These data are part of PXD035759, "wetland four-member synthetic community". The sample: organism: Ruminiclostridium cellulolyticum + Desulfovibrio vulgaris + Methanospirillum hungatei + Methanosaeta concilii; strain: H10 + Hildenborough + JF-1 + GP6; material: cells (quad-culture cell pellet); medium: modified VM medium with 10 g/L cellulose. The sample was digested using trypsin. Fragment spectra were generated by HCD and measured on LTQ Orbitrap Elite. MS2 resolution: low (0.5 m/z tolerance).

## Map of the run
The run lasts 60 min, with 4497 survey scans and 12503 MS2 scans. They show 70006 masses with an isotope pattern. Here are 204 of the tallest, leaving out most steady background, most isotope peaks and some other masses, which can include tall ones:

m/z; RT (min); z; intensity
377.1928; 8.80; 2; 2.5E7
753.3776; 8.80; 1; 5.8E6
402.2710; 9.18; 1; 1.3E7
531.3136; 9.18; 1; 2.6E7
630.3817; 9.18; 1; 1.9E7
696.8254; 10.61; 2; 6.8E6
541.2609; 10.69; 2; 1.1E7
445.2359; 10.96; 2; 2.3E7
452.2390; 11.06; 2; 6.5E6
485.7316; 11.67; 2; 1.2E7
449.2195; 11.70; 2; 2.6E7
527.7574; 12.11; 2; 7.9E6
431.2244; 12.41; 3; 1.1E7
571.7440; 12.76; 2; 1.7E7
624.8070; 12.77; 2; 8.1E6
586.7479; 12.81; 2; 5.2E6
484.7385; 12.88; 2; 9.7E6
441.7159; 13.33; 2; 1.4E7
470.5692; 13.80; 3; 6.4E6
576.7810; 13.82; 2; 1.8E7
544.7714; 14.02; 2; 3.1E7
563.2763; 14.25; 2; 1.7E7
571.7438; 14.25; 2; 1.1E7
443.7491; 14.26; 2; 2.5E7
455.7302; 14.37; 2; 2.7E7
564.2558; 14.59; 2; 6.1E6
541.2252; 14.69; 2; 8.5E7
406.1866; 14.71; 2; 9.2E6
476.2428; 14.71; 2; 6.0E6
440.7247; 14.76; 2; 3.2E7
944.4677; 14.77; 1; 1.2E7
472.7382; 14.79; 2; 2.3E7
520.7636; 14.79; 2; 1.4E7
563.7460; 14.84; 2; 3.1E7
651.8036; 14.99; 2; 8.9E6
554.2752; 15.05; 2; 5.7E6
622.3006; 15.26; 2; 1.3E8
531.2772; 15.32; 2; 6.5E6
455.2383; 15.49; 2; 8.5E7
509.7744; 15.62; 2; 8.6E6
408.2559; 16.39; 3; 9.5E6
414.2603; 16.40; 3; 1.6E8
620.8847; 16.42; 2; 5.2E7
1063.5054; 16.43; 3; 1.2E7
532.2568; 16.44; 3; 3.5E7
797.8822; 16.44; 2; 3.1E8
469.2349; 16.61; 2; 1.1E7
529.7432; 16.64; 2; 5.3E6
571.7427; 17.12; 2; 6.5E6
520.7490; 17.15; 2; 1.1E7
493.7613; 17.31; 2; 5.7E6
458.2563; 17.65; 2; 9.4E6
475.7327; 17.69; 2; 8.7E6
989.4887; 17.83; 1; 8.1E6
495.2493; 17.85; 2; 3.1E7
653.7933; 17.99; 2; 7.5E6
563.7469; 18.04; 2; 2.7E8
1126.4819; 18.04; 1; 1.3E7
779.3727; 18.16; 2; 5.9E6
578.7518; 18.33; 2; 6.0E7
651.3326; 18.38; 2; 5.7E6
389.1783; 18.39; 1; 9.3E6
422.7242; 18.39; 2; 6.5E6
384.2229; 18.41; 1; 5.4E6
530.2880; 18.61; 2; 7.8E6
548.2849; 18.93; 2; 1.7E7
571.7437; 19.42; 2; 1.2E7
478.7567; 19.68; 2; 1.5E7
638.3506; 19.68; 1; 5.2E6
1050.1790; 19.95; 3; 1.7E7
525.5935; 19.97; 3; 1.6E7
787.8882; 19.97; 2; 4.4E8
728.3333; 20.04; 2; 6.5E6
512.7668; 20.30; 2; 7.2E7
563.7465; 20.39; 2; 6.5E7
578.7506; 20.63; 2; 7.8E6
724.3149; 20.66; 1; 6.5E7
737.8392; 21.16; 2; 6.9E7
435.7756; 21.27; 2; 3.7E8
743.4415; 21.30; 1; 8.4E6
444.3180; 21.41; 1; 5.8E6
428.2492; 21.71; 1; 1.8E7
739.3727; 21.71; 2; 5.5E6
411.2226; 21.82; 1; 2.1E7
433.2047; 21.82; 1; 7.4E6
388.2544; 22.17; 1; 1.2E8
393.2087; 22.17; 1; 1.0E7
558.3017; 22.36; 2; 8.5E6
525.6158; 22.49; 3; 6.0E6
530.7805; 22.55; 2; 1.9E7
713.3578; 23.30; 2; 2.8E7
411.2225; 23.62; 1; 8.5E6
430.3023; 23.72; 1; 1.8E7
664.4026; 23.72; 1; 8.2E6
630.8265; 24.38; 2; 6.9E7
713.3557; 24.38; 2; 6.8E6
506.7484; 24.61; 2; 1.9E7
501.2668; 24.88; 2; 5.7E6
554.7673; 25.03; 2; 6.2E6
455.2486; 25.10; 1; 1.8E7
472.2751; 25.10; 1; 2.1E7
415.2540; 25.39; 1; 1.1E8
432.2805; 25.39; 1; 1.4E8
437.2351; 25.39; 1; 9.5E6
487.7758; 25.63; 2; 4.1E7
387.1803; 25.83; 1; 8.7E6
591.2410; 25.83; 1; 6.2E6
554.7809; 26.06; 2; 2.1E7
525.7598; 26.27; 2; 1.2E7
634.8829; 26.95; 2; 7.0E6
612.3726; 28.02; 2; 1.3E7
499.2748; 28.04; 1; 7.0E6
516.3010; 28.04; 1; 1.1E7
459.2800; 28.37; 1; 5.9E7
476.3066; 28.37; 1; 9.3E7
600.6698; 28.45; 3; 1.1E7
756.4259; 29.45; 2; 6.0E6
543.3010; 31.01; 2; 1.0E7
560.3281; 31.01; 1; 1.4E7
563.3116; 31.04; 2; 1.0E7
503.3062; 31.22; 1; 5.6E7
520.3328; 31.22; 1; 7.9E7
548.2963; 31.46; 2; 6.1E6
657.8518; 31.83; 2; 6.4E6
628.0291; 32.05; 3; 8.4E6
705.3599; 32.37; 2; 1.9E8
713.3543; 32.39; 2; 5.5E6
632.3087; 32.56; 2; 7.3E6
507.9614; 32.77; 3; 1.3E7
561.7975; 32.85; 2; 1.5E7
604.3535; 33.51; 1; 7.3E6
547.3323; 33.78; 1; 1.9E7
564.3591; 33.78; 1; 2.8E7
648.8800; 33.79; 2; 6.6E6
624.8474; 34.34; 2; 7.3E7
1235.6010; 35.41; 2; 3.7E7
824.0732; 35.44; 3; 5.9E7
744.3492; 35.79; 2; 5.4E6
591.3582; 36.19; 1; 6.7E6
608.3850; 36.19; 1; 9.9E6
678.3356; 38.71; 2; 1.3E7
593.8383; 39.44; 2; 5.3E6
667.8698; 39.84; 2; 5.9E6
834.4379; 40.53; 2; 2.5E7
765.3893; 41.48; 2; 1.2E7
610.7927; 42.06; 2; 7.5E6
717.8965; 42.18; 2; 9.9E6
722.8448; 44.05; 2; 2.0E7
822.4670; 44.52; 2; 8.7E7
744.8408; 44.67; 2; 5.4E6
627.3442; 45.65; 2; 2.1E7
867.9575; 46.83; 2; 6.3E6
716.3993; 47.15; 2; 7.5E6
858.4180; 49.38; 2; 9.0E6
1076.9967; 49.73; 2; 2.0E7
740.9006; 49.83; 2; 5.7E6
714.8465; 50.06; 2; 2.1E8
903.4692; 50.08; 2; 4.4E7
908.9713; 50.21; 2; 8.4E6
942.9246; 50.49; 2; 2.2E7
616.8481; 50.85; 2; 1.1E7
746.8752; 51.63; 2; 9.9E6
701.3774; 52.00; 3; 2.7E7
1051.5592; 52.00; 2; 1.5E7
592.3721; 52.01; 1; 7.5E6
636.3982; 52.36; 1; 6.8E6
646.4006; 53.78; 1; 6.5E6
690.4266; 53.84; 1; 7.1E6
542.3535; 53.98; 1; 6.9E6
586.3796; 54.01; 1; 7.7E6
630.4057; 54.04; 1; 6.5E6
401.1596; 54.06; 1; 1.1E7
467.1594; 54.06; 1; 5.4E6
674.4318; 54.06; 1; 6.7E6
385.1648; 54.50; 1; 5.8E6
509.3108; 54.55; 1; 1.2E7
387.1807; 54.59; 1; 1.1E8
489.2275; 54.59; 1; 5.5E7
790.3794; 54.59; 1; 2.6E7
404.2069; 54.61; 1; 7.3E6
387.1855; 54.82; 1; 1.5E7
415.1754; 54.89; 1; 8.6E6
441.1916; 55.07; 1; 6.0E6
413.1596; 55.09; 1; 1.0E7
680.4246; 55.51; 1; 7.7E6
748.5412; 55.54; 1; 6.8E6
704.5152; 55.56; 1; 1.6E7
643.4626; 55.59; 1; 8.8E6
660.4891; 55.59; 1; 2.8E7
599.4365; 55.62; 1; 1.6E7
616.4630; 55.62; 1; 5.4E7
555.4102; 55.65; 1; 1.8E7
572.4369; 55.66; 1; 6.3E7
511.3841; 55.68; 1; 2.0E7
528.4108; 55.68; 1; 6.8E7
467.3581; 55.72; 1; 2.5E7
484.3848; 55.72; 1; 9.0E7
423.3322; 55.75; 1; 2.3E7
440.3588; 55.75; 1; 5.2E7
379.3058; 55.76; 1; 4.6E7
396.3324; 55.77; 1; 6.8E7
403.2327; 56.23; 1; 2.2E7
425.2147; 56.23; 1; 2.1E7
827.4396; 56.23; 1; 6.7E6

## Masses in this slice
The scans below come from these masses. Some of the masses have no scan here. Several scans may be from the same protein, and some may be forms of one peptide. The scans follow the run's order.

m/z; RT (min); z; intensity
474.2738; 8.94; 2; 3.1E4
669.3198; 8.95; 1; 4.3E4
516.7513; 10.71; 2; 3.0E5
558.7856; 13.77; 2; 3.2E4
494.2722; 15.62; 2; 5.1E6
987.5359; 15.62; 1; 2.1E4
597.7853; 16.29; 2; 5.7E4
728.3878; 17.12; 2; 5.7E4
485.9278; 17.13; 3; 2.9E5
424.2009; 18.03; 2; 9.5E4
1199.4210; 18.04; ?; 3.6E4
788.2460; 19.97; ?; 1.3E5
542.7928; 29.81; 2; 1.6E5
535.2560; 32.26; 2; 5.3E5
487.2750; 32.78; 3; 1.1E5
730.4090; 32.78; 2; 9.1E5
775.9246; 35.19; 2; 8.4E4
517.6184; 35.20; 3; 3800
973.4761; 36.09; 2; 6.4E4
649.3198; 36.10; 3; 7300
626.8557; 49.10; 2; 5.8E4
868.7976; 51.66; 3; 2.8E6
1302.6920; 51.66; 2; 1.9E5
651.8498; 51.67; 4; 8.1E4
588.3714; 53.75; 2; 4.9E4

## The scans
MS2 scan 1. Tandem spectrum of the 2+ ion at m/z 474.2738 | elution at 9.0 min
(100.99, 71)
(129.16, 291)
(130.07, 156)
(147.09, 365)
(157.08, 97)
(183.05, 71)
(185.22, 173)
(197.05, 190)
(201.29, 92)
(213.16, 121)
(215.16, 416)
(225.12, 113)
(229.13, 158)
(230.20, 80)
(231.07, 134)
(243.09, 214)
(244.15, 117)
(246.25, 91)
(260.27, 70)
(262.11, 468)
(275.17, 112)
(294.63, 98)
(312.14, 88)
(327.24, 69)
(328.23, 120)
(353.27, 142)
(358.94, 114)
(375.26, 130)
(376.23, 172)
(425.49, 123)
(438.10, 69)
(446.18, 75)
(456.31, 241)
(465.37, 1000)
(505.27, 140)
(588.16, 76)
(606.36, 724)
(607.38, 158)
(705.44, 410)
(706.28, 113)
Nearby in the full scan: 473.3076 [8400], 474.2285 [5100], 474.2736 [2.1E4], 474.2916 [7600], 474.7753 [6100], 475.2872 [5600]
Putative IDs:
1. ELVTETKK [0.99]
From: Uncharacterized protein (Ccel_0402, B8I5X0)
Peak assignments:
* 147.09 = y(1)
* 275.17 = y(2)
* 376.23 = y(3)
* 505.27 = y(4)
* 606.36 = y(5)
* 705.44 = y(6)
* 353.27 = y(6)++
* 243.09 = b(2)
* 225.12 = b(2)-H2O
* 215.16 = a(2)
* 465.37 = precursor-H2O++
* 607.38 = y(5) M+1
* 706.28 = y(6) M+1

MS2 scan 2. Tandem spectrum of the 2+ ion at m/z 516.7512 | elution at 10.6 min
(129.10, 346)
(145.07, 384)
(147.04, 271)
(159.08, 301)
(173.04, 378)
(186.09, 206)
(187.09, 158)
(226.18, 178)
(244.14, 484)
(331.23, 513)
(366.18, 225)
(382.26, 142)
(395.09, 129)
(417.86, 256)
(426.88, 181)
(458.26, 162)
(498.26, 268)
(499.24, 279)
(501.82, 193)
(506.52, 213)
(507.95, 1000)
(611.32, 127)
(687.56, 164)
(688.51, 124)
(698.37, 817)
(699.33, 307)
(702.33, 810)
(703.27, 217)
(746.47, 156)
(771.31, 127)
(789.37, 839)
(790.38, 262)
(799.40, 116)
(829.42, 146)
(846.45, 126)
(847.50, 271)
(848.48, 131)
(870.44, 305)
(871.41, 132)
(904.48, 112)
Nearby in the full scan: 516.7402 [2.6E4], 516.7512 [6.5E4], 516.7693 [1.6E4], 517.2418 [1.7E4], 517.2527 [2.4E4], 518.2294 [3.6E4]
Putative IDs:
1. SVDREDSPK [0.99]
From: Uncharacterized protein (Ccel_0402, B8I5X0)
Peak assignments:
* 147.04 = y(1)
* 244.14 = y(2)
* 331.23 = y(3)
* 366.18 = y(6)++
* 846.45 = y(7)
* 187.09 = b(2)
* 458.26 = b(4)
* 702.33 = b(6)
* 789.37 = b(7)
* 129.10 = y(1)-H2O
* 226.18 = y(2)-H2O
* 829.42 = y(7)-NH3
* 771.31 = b(7)-H2O
* 159.08 = a(2)
* 507.95 = precursor-H2O++
* 703.27 = b(6) M+1
* 790.38 = b(7) M+1

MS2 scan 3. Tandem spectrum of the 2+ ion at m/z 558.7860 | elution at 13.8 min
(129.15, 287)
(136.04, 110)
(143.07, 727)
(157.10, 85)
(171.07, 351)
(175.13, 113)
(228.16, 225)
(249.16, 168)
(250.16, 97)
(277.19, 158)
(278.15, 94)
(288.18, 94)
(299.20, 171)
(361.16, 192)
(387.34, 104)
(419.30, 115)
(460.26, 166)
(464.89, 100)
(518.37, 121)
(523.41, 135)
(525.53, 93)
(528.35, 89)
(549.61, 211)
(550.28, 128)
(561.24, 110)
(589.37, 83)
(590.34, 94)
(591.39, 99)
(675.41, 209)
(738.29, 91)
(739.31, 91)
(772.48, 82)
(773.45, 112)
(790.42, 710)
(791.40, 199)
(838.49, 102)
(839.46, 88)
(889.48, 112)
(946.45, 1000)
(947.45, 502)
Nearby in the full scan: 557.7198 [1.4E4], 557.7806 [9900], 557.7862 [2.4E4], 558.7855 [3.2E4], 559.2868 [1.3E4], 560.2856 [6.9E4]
Putative IDs:
1. AVGVDNTVGER [0.99]
From: Periplasmic binding protein (MCON_1628, F4BU58, Methanothrix soehngenii)
Peak assignments:
* 175.13 = y(1)
* 361.16 = y(3)
* 460.26 = y(4)
* 561.24 = y(5)
* 675.41 = y(6)
* 790.42 = y(7)
* 889.48 = y(8)
* 946.45 = y(9)
* 523.41 = y(10)++
* 171.07 = b(2)
* 228.16 = b(3)
* 157.10 = y(1)-H2O
* 143.07 = a(2)
* 299.20 = a(4)
* 791.40 = y(7) M+1
* 947.45 = y(9) M+1

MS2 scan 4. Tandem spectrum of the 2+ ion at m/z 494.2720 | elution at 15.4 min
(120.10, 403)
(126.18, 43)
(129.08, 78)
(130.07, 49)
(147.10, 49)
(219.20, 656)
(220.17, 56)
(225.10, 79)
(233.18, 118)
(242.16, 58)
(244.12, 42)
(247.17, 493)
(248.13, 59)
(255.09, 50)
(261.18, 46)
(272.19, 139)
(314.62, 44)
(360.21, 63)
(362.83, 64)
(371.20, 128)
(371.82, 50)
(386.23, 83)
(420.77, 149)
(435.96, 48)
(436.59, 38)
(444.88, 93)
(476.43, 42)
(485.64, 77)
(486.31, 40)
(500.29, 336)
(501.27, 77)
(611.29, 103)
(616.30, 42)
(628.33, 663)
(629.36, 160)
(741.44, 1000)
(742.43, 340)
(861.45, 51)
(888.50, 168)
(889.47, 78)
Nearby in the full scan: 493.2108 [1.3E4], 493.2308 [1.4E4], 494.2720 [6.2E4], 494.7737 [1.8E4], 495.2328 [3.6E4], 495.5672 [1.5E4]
Putative IDs:
1. VFLQNNPR [0.99]
From: Uncharacterized protein (Ccel_0402, B8I5X0)
Peak assignments:
* 272.19 = y(2)
* 386.23 = y(3)
* 500.29 = y(4)
* 628.33 = y(5)
* 314.62 = y(5)++
* 741.44 = y(6)
* 371.20 = y(6)++
* 888.50 = y(7)
* 444.88 = y(7)++
* 247.17 = b(2)
* 360.21 = b(3)
* 255.09 = y(2)-NH3
* 611.29 = y(5)-NH3
* 219.20 = a(2)
* 120.10 = imm. F
* 501.27 = y(4) M+1
* 629.36 = y(5) M+1
* 742.43 = y(6) M+1
* 889.47 = y(7) M+1

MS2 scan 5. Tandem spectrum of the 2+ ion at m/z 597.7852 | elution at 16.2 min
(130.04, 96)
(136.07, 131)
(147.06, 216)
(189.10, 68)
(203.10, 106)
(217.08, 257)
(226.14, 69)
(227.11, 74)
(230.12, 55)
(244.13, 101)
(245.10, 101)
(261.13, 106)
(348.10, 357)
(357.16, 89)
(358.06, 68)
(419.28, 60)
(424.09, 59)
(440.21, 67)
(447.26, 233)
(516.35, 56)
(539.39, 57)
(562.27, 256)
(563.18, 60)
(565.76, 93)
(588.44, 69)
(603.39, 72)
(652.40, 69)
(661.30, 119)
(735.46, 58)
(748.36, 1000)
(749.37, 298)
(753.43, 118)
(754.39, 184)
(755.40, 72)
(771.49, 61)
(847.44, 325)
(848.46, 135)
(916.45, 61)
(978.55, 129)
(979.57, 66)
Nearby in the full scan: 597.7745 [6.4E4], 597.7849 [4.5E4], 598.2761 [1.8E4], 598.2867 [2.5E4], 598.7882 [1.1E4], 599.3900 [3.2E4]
Putative IDs:
1. EDSPKITYNQ [0.90]
From: Uncharacterized protein (Ccel_0402, B8I5X0)
Peak assignments:
* 147.06 = y(1)
* 261.13 = y(2)
* 424.09 = y(3)
* 245.10 = b(2)
* 771.49 = b(7)
* 130.04 = y(1)-NH3
* 244.13 = y(2)-NH3
* 748.36 = y(6)-H2O
* 227.11 = b(2)-H2O
* 539.39 = b(5)-H2O
* 652.40 = b(6)-H2O
* 753.43 = b(7)-H2O
* 754.39 = b(7)-NH3
* 916.45 = b(8)-H2O
* 217.08 = a(2)
* 136.07 = imm. Y
* 749.37 = y(6)-H2O M+1
* 755.40 = b(7)-NH3 M+1

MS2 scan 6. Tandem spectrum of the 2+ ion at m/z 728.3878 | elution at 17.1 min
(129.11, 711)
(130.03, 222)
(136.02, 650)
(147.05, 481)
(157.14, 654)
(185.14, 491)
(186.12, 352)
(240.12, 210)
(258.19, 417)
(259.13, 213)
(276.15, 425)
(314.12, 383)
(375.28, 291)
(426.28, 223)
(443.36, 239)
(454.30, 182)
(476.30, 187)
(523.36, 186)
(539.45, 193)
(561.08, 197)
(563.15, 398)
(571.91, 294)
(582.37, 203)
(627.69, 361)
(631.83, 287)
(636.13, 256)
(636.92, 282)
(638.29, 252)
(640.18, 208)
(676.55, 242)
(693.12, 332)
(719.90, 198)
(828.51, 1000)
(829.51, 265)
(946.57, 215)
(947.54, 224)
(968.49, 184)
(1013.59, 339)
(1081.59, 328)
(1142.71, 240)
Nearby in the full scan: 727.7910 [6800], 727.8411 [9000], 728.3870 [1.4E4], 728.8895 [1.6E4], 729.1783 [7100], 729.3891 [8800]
Putative IDs:
1. ALEEGKPENIVEK [0.99]
From: Elongation factor Ts (tsf, Q72DQ6, Nitratidesulfovibrio vulgaris)
Peak assignments:
* 147.05 = y(1)
* 276.15 = y(2)
* 375.28 = y(3)
* 828.51 = y(7)
* 1013.59 = y(9)
* 1142.71 = y(10)
* 571.91 = y(10)++
* 693.12 = y(12)++
* 185.14 = b(2)
* 314.12 = b(3)
* 443.36 = b(4)
* 968.49 = b(9)
* 1081.59 = b(10)
* 129.11 = y(1)-H2O
* 258.19 = y(2)-H2O
* 157.14 = a(2)
* 829.51 = y(7) M+1

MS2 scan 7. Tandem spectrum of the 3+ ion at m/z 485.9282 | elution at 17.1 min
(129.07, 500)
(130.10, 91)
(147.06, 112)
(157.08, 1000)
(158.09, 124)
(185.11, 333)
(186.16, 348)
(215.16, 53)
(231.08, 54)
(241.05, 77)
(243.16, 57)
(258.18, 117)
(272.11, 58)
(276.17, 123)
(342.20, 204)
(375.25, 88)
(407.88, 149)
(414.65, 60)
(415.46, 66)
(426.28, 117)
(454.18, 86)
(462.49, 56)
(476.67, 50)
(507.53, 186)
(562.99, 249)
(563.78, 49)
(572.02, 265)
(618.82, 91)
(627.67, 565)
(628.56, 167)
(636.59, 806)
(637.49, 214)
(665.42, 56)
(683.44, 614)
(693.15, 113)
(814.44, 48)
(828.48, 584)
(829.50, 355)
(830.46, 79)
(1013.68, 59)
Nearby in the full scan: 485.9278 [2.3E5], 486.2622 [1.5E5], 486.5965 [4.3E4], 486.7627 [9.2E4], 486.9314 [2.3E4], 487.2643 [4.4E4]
The same neutral mass as scan 6, in a different charge state and at about the same time. The peaks in common include that scan's b(2), y(1), y(2), y(3), y(7), y(9), y(10)++ and y(12)++.
Putative IDs:
1. ALEEGKPENIVEK [0.99]
From: Elongation factor Ts (tsf, Q72DQ6, Nitratidesulfovibrio vulgaris)
Peak assignments:
* 147.06 = y(1)
* 276.17 = y(2)
* 375.25 = y(3)
* 828.48 = y(7)
* 414.65 = y(7)++
* 1013.68 = y(9)
* 507.53 = y(9)++
* 572.02 = y(10)++
* 636.59 = y(11)++
* 693.15 = y(12)++
* 462.49 = y(12)+++
* 185.11 = b(2)
* 129.07 = y(1)-H2O
* 258.18 = y(2)-H2O
* 562.99 = y(10)-H2O++
* 157.08 = a(2)
* 829.50 = y(7) M+1

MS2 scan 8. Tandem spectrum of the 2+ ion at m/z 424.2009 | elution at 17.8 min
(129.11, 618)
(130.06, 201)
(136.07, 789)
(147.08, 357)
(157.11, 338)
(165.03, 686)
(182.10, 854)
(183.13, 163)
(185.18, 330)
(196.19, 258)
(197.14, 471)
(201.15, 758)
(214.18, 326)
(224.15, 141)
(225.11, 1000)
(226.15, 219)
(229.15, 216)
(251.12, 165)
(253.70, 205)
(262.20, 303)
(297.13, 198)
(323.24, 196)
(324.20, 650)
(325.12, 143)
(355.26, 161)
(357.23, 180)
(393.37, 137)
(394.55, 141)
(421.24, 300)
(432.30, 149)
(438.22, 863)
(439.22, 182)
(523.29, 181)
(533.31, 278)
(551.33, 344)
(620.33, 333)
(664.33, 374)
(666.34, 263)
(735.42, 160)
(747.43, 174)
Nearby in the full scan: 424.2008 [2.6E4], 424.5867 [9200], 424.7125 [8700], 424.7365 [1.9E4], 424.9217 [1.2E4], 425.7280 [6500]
Putative IDs:
1. SHVNIDY [0.98]
From: Uncharacterized protein (Ccel_0402, B8I5X0)
Peak assignments:
* 182.10 = y(1)
* 297.13 = y(2)
* 225.11 = b(2)
* 324.20 = b(3)
* 438.22 = b(4)
* 551.33 = b(5)
* 666.34 = b(6)
* 421.24 = b(4)-NH3
* 533.31 = b(5)-H2O
* 197.14 = a(2)
* 523.29 = a(5)
* 136.07 = imm. Y
* 439.22 = b(4) M+1

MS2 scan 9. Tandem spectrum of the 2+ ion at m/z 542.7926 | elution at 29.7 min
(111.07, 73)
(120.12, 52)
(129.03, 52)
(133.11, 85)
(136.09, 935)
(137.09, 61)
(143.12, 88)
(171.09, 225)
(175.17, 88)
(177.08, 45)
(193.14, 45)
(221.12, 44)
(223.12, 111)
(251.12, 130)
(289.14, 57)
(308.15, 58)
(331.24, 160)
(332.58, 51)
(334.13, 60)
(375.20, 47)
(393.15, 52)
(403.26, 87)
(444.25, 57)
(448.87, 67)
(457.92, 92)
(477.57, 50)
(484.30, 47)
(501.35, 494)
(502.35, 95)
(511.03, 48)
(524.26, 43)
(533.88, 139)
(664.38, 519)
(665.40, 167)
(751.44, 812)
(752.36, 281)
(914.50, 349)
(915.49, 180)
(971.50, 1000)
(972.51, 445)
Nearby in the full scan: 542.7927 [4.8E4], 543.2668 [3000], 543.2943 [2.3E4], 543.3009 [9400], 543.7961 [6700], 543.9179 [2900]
Putative IDs:
1. IGYSYGLGVR [0.99]
From: Beta-lactamase (Ccel_2525, B8I688)
Peak assignments:
* 175.17 = y(1)
* 331.24 = y(3)
* 444.25 = y(4)
* 501.35 = y(5)
* 251.12 = y(5)++
* 664.38 = y(6)
* 751.44 = y(7)
* 914.50 = y(8)
* 457.92 = y(8)++
* 971.50 = y(9)
* 171.09 = b(2)
* 334.13 = b(3)
* 484.30 = y(5)-NH3
* 448.87 = y(8)-H2O++
* 403.26 = b(4)-H2O
* 143.12 = a(2)
* 393.15 = a(4)
* 533.88 = precursor-H2O++
* 136.09 = imm. Y
* 502.35 = y(5) M+1
* 665.40 = y(6) M+1
* 752.36 = y(7) M+1
* 915.49 = y(8) M+1
* 972.51 = y(9) M+1

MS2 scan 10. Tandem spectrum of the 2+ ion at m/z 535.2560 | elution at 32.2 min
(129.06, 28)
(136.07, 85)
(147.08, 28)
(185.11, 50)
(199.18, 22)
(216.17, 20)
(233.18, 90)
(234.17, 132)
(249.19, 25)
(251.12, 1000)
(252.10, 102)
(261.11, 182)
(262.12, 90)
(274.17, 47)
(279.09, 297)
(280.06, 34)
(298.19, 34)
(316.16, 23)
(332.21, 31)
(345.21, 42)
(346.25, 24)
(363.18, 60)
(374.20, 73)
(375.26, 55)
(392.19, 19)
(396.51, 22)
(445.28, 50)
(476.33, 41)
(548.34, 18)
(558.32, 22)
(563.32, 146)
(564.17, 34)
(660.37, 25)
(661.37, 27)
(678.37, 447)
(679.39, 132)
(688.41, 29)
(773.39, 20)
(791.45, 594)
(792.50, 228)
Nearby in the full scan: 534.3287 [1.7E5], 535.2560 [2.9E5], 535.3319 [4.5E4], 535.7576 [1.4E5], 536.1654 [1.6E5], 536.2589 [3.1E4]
Putative IDs:
1. DYLDSLESK [0.99]
From: Beta-lactamase (Ccel_2525, B8I688)
Peak assignments:
* 147.08 = y(1)
* 234.17 = y(2)
* 363.18 = y(3)
* 476.33 = y(4)
* 563.32 = y(5)
* 678.37 = y(6)
* 791.45 = y(7)
* 279.09 = b(2)
* 392.19 = b(3)
* 129.06 = y(1)-H2O
* 216.17 = y(2)-H2O
* 345.21 = y(3)-H2O
* 660.37 = y(6)-H2O
* 661.37 = y(6)-NH3
* 773.39 = y(7)-H2O
* 261.11 = b(2)-H2O
* 374.20 = b(3)-H2O
* 251.12 = a(2)
* 136.07 = imm. Y
* 564.17 = y(5) M+1
* 679.39 = y(6) M+1
* 792.50 = y(7) M+1

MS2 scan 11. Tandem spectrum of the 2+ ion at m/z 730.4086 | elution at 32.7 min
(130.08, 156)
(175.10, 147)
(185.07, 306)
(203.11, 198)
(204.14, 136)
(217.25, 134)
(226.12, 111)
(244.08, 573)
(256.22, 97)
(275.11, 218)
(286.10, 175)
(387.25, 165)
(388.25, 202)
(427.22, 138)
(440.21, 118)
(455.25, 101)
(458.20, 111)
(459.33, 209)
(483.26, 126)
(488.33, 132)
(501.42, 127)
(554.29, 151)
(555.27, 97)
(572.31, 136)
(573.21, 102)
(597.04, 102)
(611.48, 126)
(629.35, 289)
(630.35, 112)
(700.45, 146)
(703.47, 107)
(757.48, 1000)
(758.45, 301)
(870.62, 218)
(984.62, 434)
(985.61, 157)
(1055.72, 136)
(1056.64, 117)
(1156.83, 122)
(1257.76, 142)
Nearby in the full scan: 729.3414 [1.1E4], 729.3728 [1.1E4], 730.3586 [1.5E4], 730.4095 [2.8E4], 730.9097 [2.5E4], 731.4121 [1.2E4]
Putative IDs:
1. TTTTANIGAGLALAGK [0.99]
From: Septum site-determining protein MinD (Ccel_2558, B8I6C1)
Peak assignments:
* 204.14 = y(2)
* 275.11 = y(3)
* 388.25 = y(4)
* 459.33 = y(5)
* 700.45 = y(8)
* 757.48 = y(9)
* 870.62 = y(10)
* 984.62 = y(11)
* 1055.72 = y(12)
* 1156.83 = y(13)
* 1257.76 = y(14)
* 203.11 = b(2)
* 703.47 = b(7)
* 130.08 = y(1)-NH3
* 554.29 = y(6)-H2O
* 611.48 = y(7)-H2O
* 185.07 = b(2)-H2O
* 286.10 = b(3)-H2O
* 387.25 = b(4)-H2O
* 458.20 = b(5)-H2O
* 175.10 = a(2)
* 572.31 = b(6)-H2O or y(6)
* 629.35 = y(7) or y(14)++
* 758.45 = y(9) M+1
* 985.61 = y(11) M+1

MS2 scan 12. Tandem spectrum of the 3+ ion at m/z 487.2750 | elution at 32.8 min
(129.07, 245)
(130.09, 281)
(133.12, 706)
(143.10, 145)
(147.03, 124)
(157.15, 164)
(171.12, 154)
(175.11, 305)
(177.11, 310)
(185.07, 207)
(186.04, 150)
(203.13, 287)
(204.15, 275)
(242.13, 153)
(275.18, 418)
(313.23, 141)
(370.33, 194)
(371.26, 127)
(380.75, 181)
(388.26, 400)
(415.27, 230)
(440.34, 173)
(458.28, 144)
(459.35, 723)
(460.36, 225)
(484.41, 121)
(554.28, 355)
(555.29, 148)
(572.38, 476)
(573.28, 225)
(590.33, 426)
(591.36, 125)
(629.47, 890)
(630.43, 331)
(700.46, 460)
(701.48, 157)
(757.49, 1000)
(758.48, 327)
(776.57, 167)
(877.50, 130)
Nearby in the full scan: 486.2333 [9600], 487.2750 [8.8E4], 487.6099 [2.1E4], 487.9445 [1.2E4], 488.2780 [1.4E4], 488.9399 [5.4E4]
Same neutral mass as scan 11, at another charge and at about the same time. Shared peaks include scan 11's b(2), y(2), y(3), y(4), y(5), y(8) and y(9).
Putative IDs:
1. TTTTANIGAGLALAGK [0.99]
From: Septum site-determining protein MinD (Ccel_2558, B8I6C1)
Peak assignments:
* 147.03 = y(1)
* 204.15 = y(2)
* 275.18 = y(3)
* 388.26 = y(4)
* 459.35 = y(5)
* 572.38 = y(6)
* 629.47 = y(7)
* 700.46 = y(8)
* 757.49 = y(9)
* 203.13 = b(2)
* 590.33 = b(6)
* 380.75 = b(8)++
* 130.09 = y(1)-NH3
* 185.07 = b(2)-H2O
* 458.28 = b(5)-H2O
* 175.11 = a(2)
* 129.07 = y(1)-H2O or y(3)-H2O++
* 370.33 = y(4)-H2O or y(9)-H2O++
* 460.36 = y(5) M+1
* 591.36 = b(6) M+1
* 630.43 = y(7) M+1
* 701.48 = y(8) M+1
* 758.48 = y(9) M+1

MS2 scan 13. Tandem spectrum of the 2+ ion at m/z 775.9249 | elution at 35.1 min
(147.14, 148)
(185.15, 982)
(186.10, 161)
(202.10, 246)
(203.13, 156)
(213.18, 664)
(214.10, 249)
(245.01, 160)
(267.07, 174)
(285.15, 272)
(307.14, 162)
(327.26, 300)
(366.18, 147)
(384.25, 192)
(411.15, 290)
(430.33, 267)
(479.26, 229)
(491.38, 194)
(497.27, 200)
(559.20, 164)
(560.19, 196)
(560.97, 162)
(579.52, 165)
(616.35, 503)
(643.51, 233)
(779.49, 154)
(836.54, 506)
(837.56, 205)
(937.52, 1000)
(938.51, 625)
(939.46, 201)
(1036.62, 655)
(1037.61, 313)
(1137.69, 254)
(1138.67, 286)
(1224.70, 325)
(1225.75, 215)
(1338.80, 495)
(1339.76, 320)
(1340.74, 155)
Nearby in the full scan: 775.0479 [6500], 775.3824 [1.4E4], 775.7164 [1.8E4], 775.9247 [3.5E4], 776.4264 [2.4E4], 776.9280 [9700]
Putative IDs:
1. IVNSTVTGYGEGLIK [0.99]
From: CoA-substrate-specific enzyme activase (Ccel_1945, B8I3F0)
Peak assignments:
* 147.14 = y(1)
* 430.33 = y(4)
* 616.35 = y(6)
* 779.49 = y(7)
* 836.54 = y(8)
* 937.52 = y(9)
* 1036.62 = y(10)
* 1137.69 = y(11)
* 1224.70 = y(12)
* 1338.80 = y(13)
* 213.18 = b(2)
* 327.26 = b(3)
* 497.27 = b(5)-H2O
* 185.15 = a(2)
* 837.56 = y(8) M+1
* 938.51 = y(9) M+1
* 1037.61 = y(10) M+1
* 1225.75 = y(12) M+1
* 1339.76 = y(13) M+1

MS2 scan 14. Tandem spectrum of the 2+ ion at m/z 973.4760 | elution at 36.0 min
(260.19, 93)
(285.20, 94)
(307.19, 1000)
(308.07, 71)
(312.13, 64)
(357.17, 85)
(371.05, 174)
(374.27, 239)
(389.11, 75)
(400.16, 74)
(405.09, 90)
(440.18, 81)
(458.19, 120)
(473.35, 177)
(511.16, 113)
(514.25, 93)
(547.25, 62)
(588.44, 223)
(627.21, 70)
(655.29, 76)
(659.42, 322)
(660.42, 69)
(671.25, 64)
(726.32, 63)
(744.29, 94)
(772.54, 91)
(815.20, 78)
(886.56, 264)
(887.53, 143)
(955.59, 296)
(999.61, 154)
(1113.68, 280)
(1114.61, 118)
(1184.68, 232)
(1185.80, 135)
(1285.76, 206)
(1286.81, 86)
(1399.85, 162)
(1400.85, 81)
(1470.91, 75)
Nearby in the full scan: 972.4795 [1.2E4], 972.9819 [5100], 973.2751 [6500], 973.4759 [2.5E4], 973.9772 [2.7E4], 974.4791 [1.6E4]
Putative IDs:
1. ESGDSANTANINIADVNIK [0.99]
From: Uncharacterized protein (Ccel_0402, B8I5X0)
Peak assignments:
* 260.19 = y(2)
* 374.27 = y(3)
* 473.35 = y(4)
* 588.44 = y(5)
* 659.42 = y(6)
* 772.54 = y(7)
* 886.56 = y(8)
* 999.61 = y(9)
* 1113.68 = y(10)
* 1184.68 = y(11)
* 1285.76 = y(12)
* 1399.85 = y(13)
* 1470.91 = y(14)
* 389.11 = b(4)
* 547.25 = b(6)
* 357.17 = y(3)-NH3
* 371.05 = b(4)-H2O
* 458.19 = b(5)-H2O
* 744.29 = b(8)-H2O
* 660.42 = y(6) M+1
* 887.53 = y(8) M+1
* 1114.61 = y(10) M+1
* 1185.80 = y(11) M+1
* 1286.81 = y(12) M+1
* 1400.85 = y(13) M+1

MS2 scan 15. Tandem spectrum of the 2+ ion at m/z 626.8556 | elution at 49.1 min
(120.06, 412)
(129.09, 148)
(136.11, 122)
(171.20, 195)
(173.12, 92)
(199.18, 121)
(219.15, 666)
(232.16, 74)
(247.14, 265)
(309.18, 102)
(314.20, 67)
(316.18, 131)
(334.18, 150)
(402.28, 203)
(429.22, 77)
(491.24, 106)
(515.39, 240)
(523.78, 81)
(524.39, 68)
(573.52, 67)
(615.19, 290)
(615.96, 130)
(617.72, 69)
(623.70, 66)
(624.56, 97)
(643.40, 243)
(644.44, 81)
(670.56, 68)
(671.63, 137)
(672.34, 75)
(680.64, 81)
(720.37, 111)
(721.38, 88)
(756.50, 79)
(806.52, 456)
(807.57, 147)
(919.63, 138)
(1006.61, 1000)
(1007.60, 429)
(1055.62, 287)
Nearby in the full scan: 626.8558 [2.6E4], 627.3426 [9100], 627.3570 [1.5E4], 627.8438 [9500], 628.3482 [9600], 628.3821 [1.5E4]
Putative IDs:
1. FVSLYQLGLGR [0.99]
From: Glycosyltransferase 36 (Ccel_1439, B8I1W7)
Peak assignments:
* 232.16 = y(2)
* 402.28 = y(4)
* 515.39 = y(5)
* 643.40 = y(6)
* 806.52 = y(7)
* 919.63 = y(8)
* 1006.61 = y(9)
* 247.14 = b(2)
* 334.18 = b(3)
* 316.18 = b(3)-H2O
* 429.22 = b(4)-H2O
* 720.37 = b(6)-H2O
* 219.15 = a(2)
* 136.11 = imm. Y
* 644.44 = y(6) M+1
* 807.57 = y(7) M+1
* 1007.60 = y(9) M+1

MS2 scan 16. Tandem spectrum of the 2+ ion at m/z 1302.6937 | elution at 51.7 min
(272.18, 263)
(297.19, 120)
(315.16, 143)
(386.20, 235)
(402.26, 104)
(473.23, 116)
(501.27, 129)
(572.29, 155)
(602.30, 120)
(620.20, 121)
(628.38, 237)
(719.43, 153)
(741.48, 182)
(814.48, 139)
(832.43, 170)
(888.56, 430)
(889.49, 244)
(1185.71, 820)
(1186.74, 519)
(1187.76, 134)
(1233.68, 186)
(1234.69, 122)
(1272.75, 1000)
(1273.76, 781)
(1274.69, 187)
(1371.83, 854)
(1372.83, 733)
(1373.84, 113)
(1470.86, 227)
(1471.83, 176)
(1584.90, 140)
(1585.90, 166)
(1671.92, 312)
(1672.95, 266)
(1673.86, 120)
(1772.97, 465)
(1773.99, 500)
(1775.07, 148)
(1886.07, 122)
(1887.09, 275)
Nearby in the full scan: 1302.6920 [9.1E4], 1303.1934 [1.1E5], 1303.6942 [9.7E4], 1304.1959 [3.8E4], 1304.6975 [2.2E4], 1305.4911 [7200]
Relative to scan 4, the neutral mass is about 1616.84 Da heavier. Recurring here: that scan's y(2), y(3), y(5), y(6) and y(7).
Putative IDs:
1. AVSGVSAFLTSNVVSPTVFLQNNPR [0.99]
From: Uncharacterized protein (Ccel_0402, B8I5X0)
Peak assignments:
* 272.18 = y(2)
* 386.20 = y(3)
* 628.38 = y(5)
* 741.48 = y(6)
* 888.56 = y(7)
* 1185.71 = y(10)
* 1272.75 = y(11)
* 1371.83 = y(12)
* 1470.86 = y(13)
* 1584.90 = y(14)
* 1671.92 = y(15)
* 1772.97 = y(16)
* 1886.07 = y(17)
* 315.16 = b(4)
* 501.27 = b(6)
* 572.29 = b(7)
* 719.43 = b(8)
* 832.43 = b(9)
* 1233.68 = b(13)
* 297.19 = b(4)-H2O
* 814.48 = b(9)-H2O
* 473.23 = a(6)
* 889.49 = y(7) M+1
* 1186.74 = y(10) M+1
* 1234.69 = b(13) M+1
* 1273.76 = y(11) M+1
* 1372.83 = y(12) M+1
* 1471.83 = y(13) M+1
* 1585.90 = y(14) M+1
* 1672.95 = y(15) M+1
* 1773.99 = y(16) M+1

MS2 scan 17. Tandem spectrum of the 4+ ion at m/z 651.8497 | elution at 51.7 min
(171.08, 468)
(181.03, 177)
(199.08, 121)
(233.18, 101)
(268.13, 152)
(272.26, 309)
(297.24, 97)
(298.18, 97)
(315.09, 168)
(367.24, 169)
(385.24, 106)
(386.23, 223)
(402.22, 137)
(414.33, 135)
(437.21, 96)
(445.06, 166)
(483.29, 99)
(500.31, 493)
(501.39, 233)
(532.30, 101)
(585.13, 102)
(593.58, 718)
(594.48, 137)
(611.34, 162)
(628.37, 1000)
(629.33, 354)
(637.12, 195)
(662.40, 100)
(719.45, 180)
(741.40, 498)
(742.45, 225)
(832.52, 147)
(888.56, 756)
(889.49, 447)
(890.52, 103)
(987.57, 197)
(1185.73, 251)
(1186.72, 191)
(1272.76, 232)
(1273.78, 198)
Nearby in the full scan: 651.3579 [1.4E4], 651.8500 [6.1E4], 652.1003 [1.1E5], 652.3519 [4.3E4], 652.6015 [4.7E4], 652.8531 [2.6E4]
The same neutral mass as scan 16, at another charge and at about the same time. Shared peaks include scan 16's b(9), y(2), y(3), y(5), y(6), y(7), y(10) and y(11).
Putative IDs:
1. AVSGVSAFLTSNVVSPTVFLQNNPR [0.99]
From: Uncharacterized protein (Ccel_0402, B8I5X0)
Peak assignments:
* 272.26 = y(2)
* 386.23 = y(3)
* 500.31 = y(4)
* 628.37 = y(5)
* 741.40 = y(6)
* 888.56 = y(7)
* 445.06 = y(7)++
* 987.57 = y(8)
* 1185.73 = y(10)
* 593.58 = y(10)++
* 1272.76 = y(11)
* 637.12 = y(11)++
* 171.08 = b(2)
* 414.33 = b(5)
* 719.45 = b(8)
* 832.52 = b(9)
* 611.34 = y(5)-NH3
* 297.24 = b(4)-H2O
* 315.09 = b(4) or y(5)++
* 483.29 = b(6)-H2O or y(4)-NH3
* 629.33 = y(5) M+1
* 742.45 = y(6) M+1
* 889.49 = y(7) M+1
* 1186.72 = y(10) M+1
* 1273.78 = y(11) M+1

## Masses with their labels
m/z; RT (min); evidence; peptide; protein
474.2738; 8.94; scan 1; ELVTETKK; Uncharacterized protein (B8I5X0)
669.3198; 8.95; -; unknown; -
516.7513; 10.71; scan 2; SVDREDSPK; Uncharacterized protein (B8I5X0)
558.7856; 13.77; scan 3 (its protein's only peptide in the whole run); AVGVDNTVGER; Periplasmic binding protein (F4BU58) (rests on one peptide)
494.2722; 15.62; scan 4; VFLQNNPR; Uncharacterized protein (B8I5X0)
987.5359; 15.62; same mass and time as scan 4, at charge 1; VFLQNNPR; Uncharacterized protein (B8I5X0)
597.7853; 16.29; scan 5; EDSPKITYNQ; Uncharacterized protein (B8I5X0)
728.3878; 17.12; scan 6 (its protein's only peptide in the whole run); ALEEGKPENIVEK; tsf (rests on one peptide)
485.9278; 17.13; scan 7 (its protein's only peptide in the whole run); ALEEGKPENIVEK; tsf (rests on one peptide)
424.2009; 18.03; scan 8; SHVNIDY; Uncharacterized protein (B8I5X0)
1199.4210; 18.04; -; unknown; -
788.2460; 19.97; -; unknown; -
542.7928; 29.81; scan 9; IGYSYGLGVR; Beta-lactamase (B8I688)
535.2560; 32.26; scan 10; DYLDSLESK; Beta-lactamase (B8I688)
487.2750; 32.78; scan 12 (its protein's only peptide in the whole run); TTTTANIGAGLALAGK; Septum site-determining protein MinD (B8I6C1) (rests on one peptide)
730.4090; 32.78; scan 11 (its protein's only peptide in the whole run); TTTTANIGAGLALAGK; Septum site-determining protein MinD (B8I6C1) (rests on one peptide)
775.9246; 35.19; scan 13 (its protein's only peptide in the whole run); IVNSTVTGYGEGLIK; CoA-substrate-specific enzyme activase (B8I3F0) (rests on one peptide)
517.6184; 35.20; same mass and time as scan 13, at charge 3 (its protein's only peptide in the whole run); IVNSTVTGYGEGLIK; CoA-substrate-specific enzyme activase (B8I3F0) (rests on one peptide)
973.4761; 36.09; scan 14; ESGDSANTANINIADVNIK; Uncharacterized protein (B8I5X0)
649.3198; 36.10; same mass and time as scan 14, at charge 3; ESGDSANTANINIADVNIK; Uncharacterized protein (B8I5X0)
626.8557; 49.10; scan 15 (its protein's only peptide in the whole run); FVSLYQLGLGR; Glycosyltransferase 36 (B8I1W7) (rests on one peptide)
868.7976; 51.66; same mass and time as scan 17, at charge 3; AVSGVSAFLTSNVVSPTVFLQNNPR; Uncharacterized protein (B8I5X0)
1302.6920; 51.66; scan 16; AVSGVSAFLTSNVVSPTVFLQNNPR; Uncharacterized protein (B8I5X0)
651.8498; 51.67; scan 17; AVSGVSAFLTSNVVSPTVFLQNNPR; Uncharacterized protein (B8I5X0)
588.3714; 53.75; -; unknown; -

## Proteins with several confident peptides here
- Scans 1, 2, 4, 5, 8, 14, 16 and 17: 7 peptides of Uncharacterized protein (Ccel_0402, B8I5X0). These scans cover residues 27-52, 70-94, 247-254 and 359-372 of its 372 residues.
- Scans 9 and 10: 2 peptides of Beta-lactamase (Ccel_2525, B8I688). These scans cover residues 8-16 and 301-310 of its 377 residues.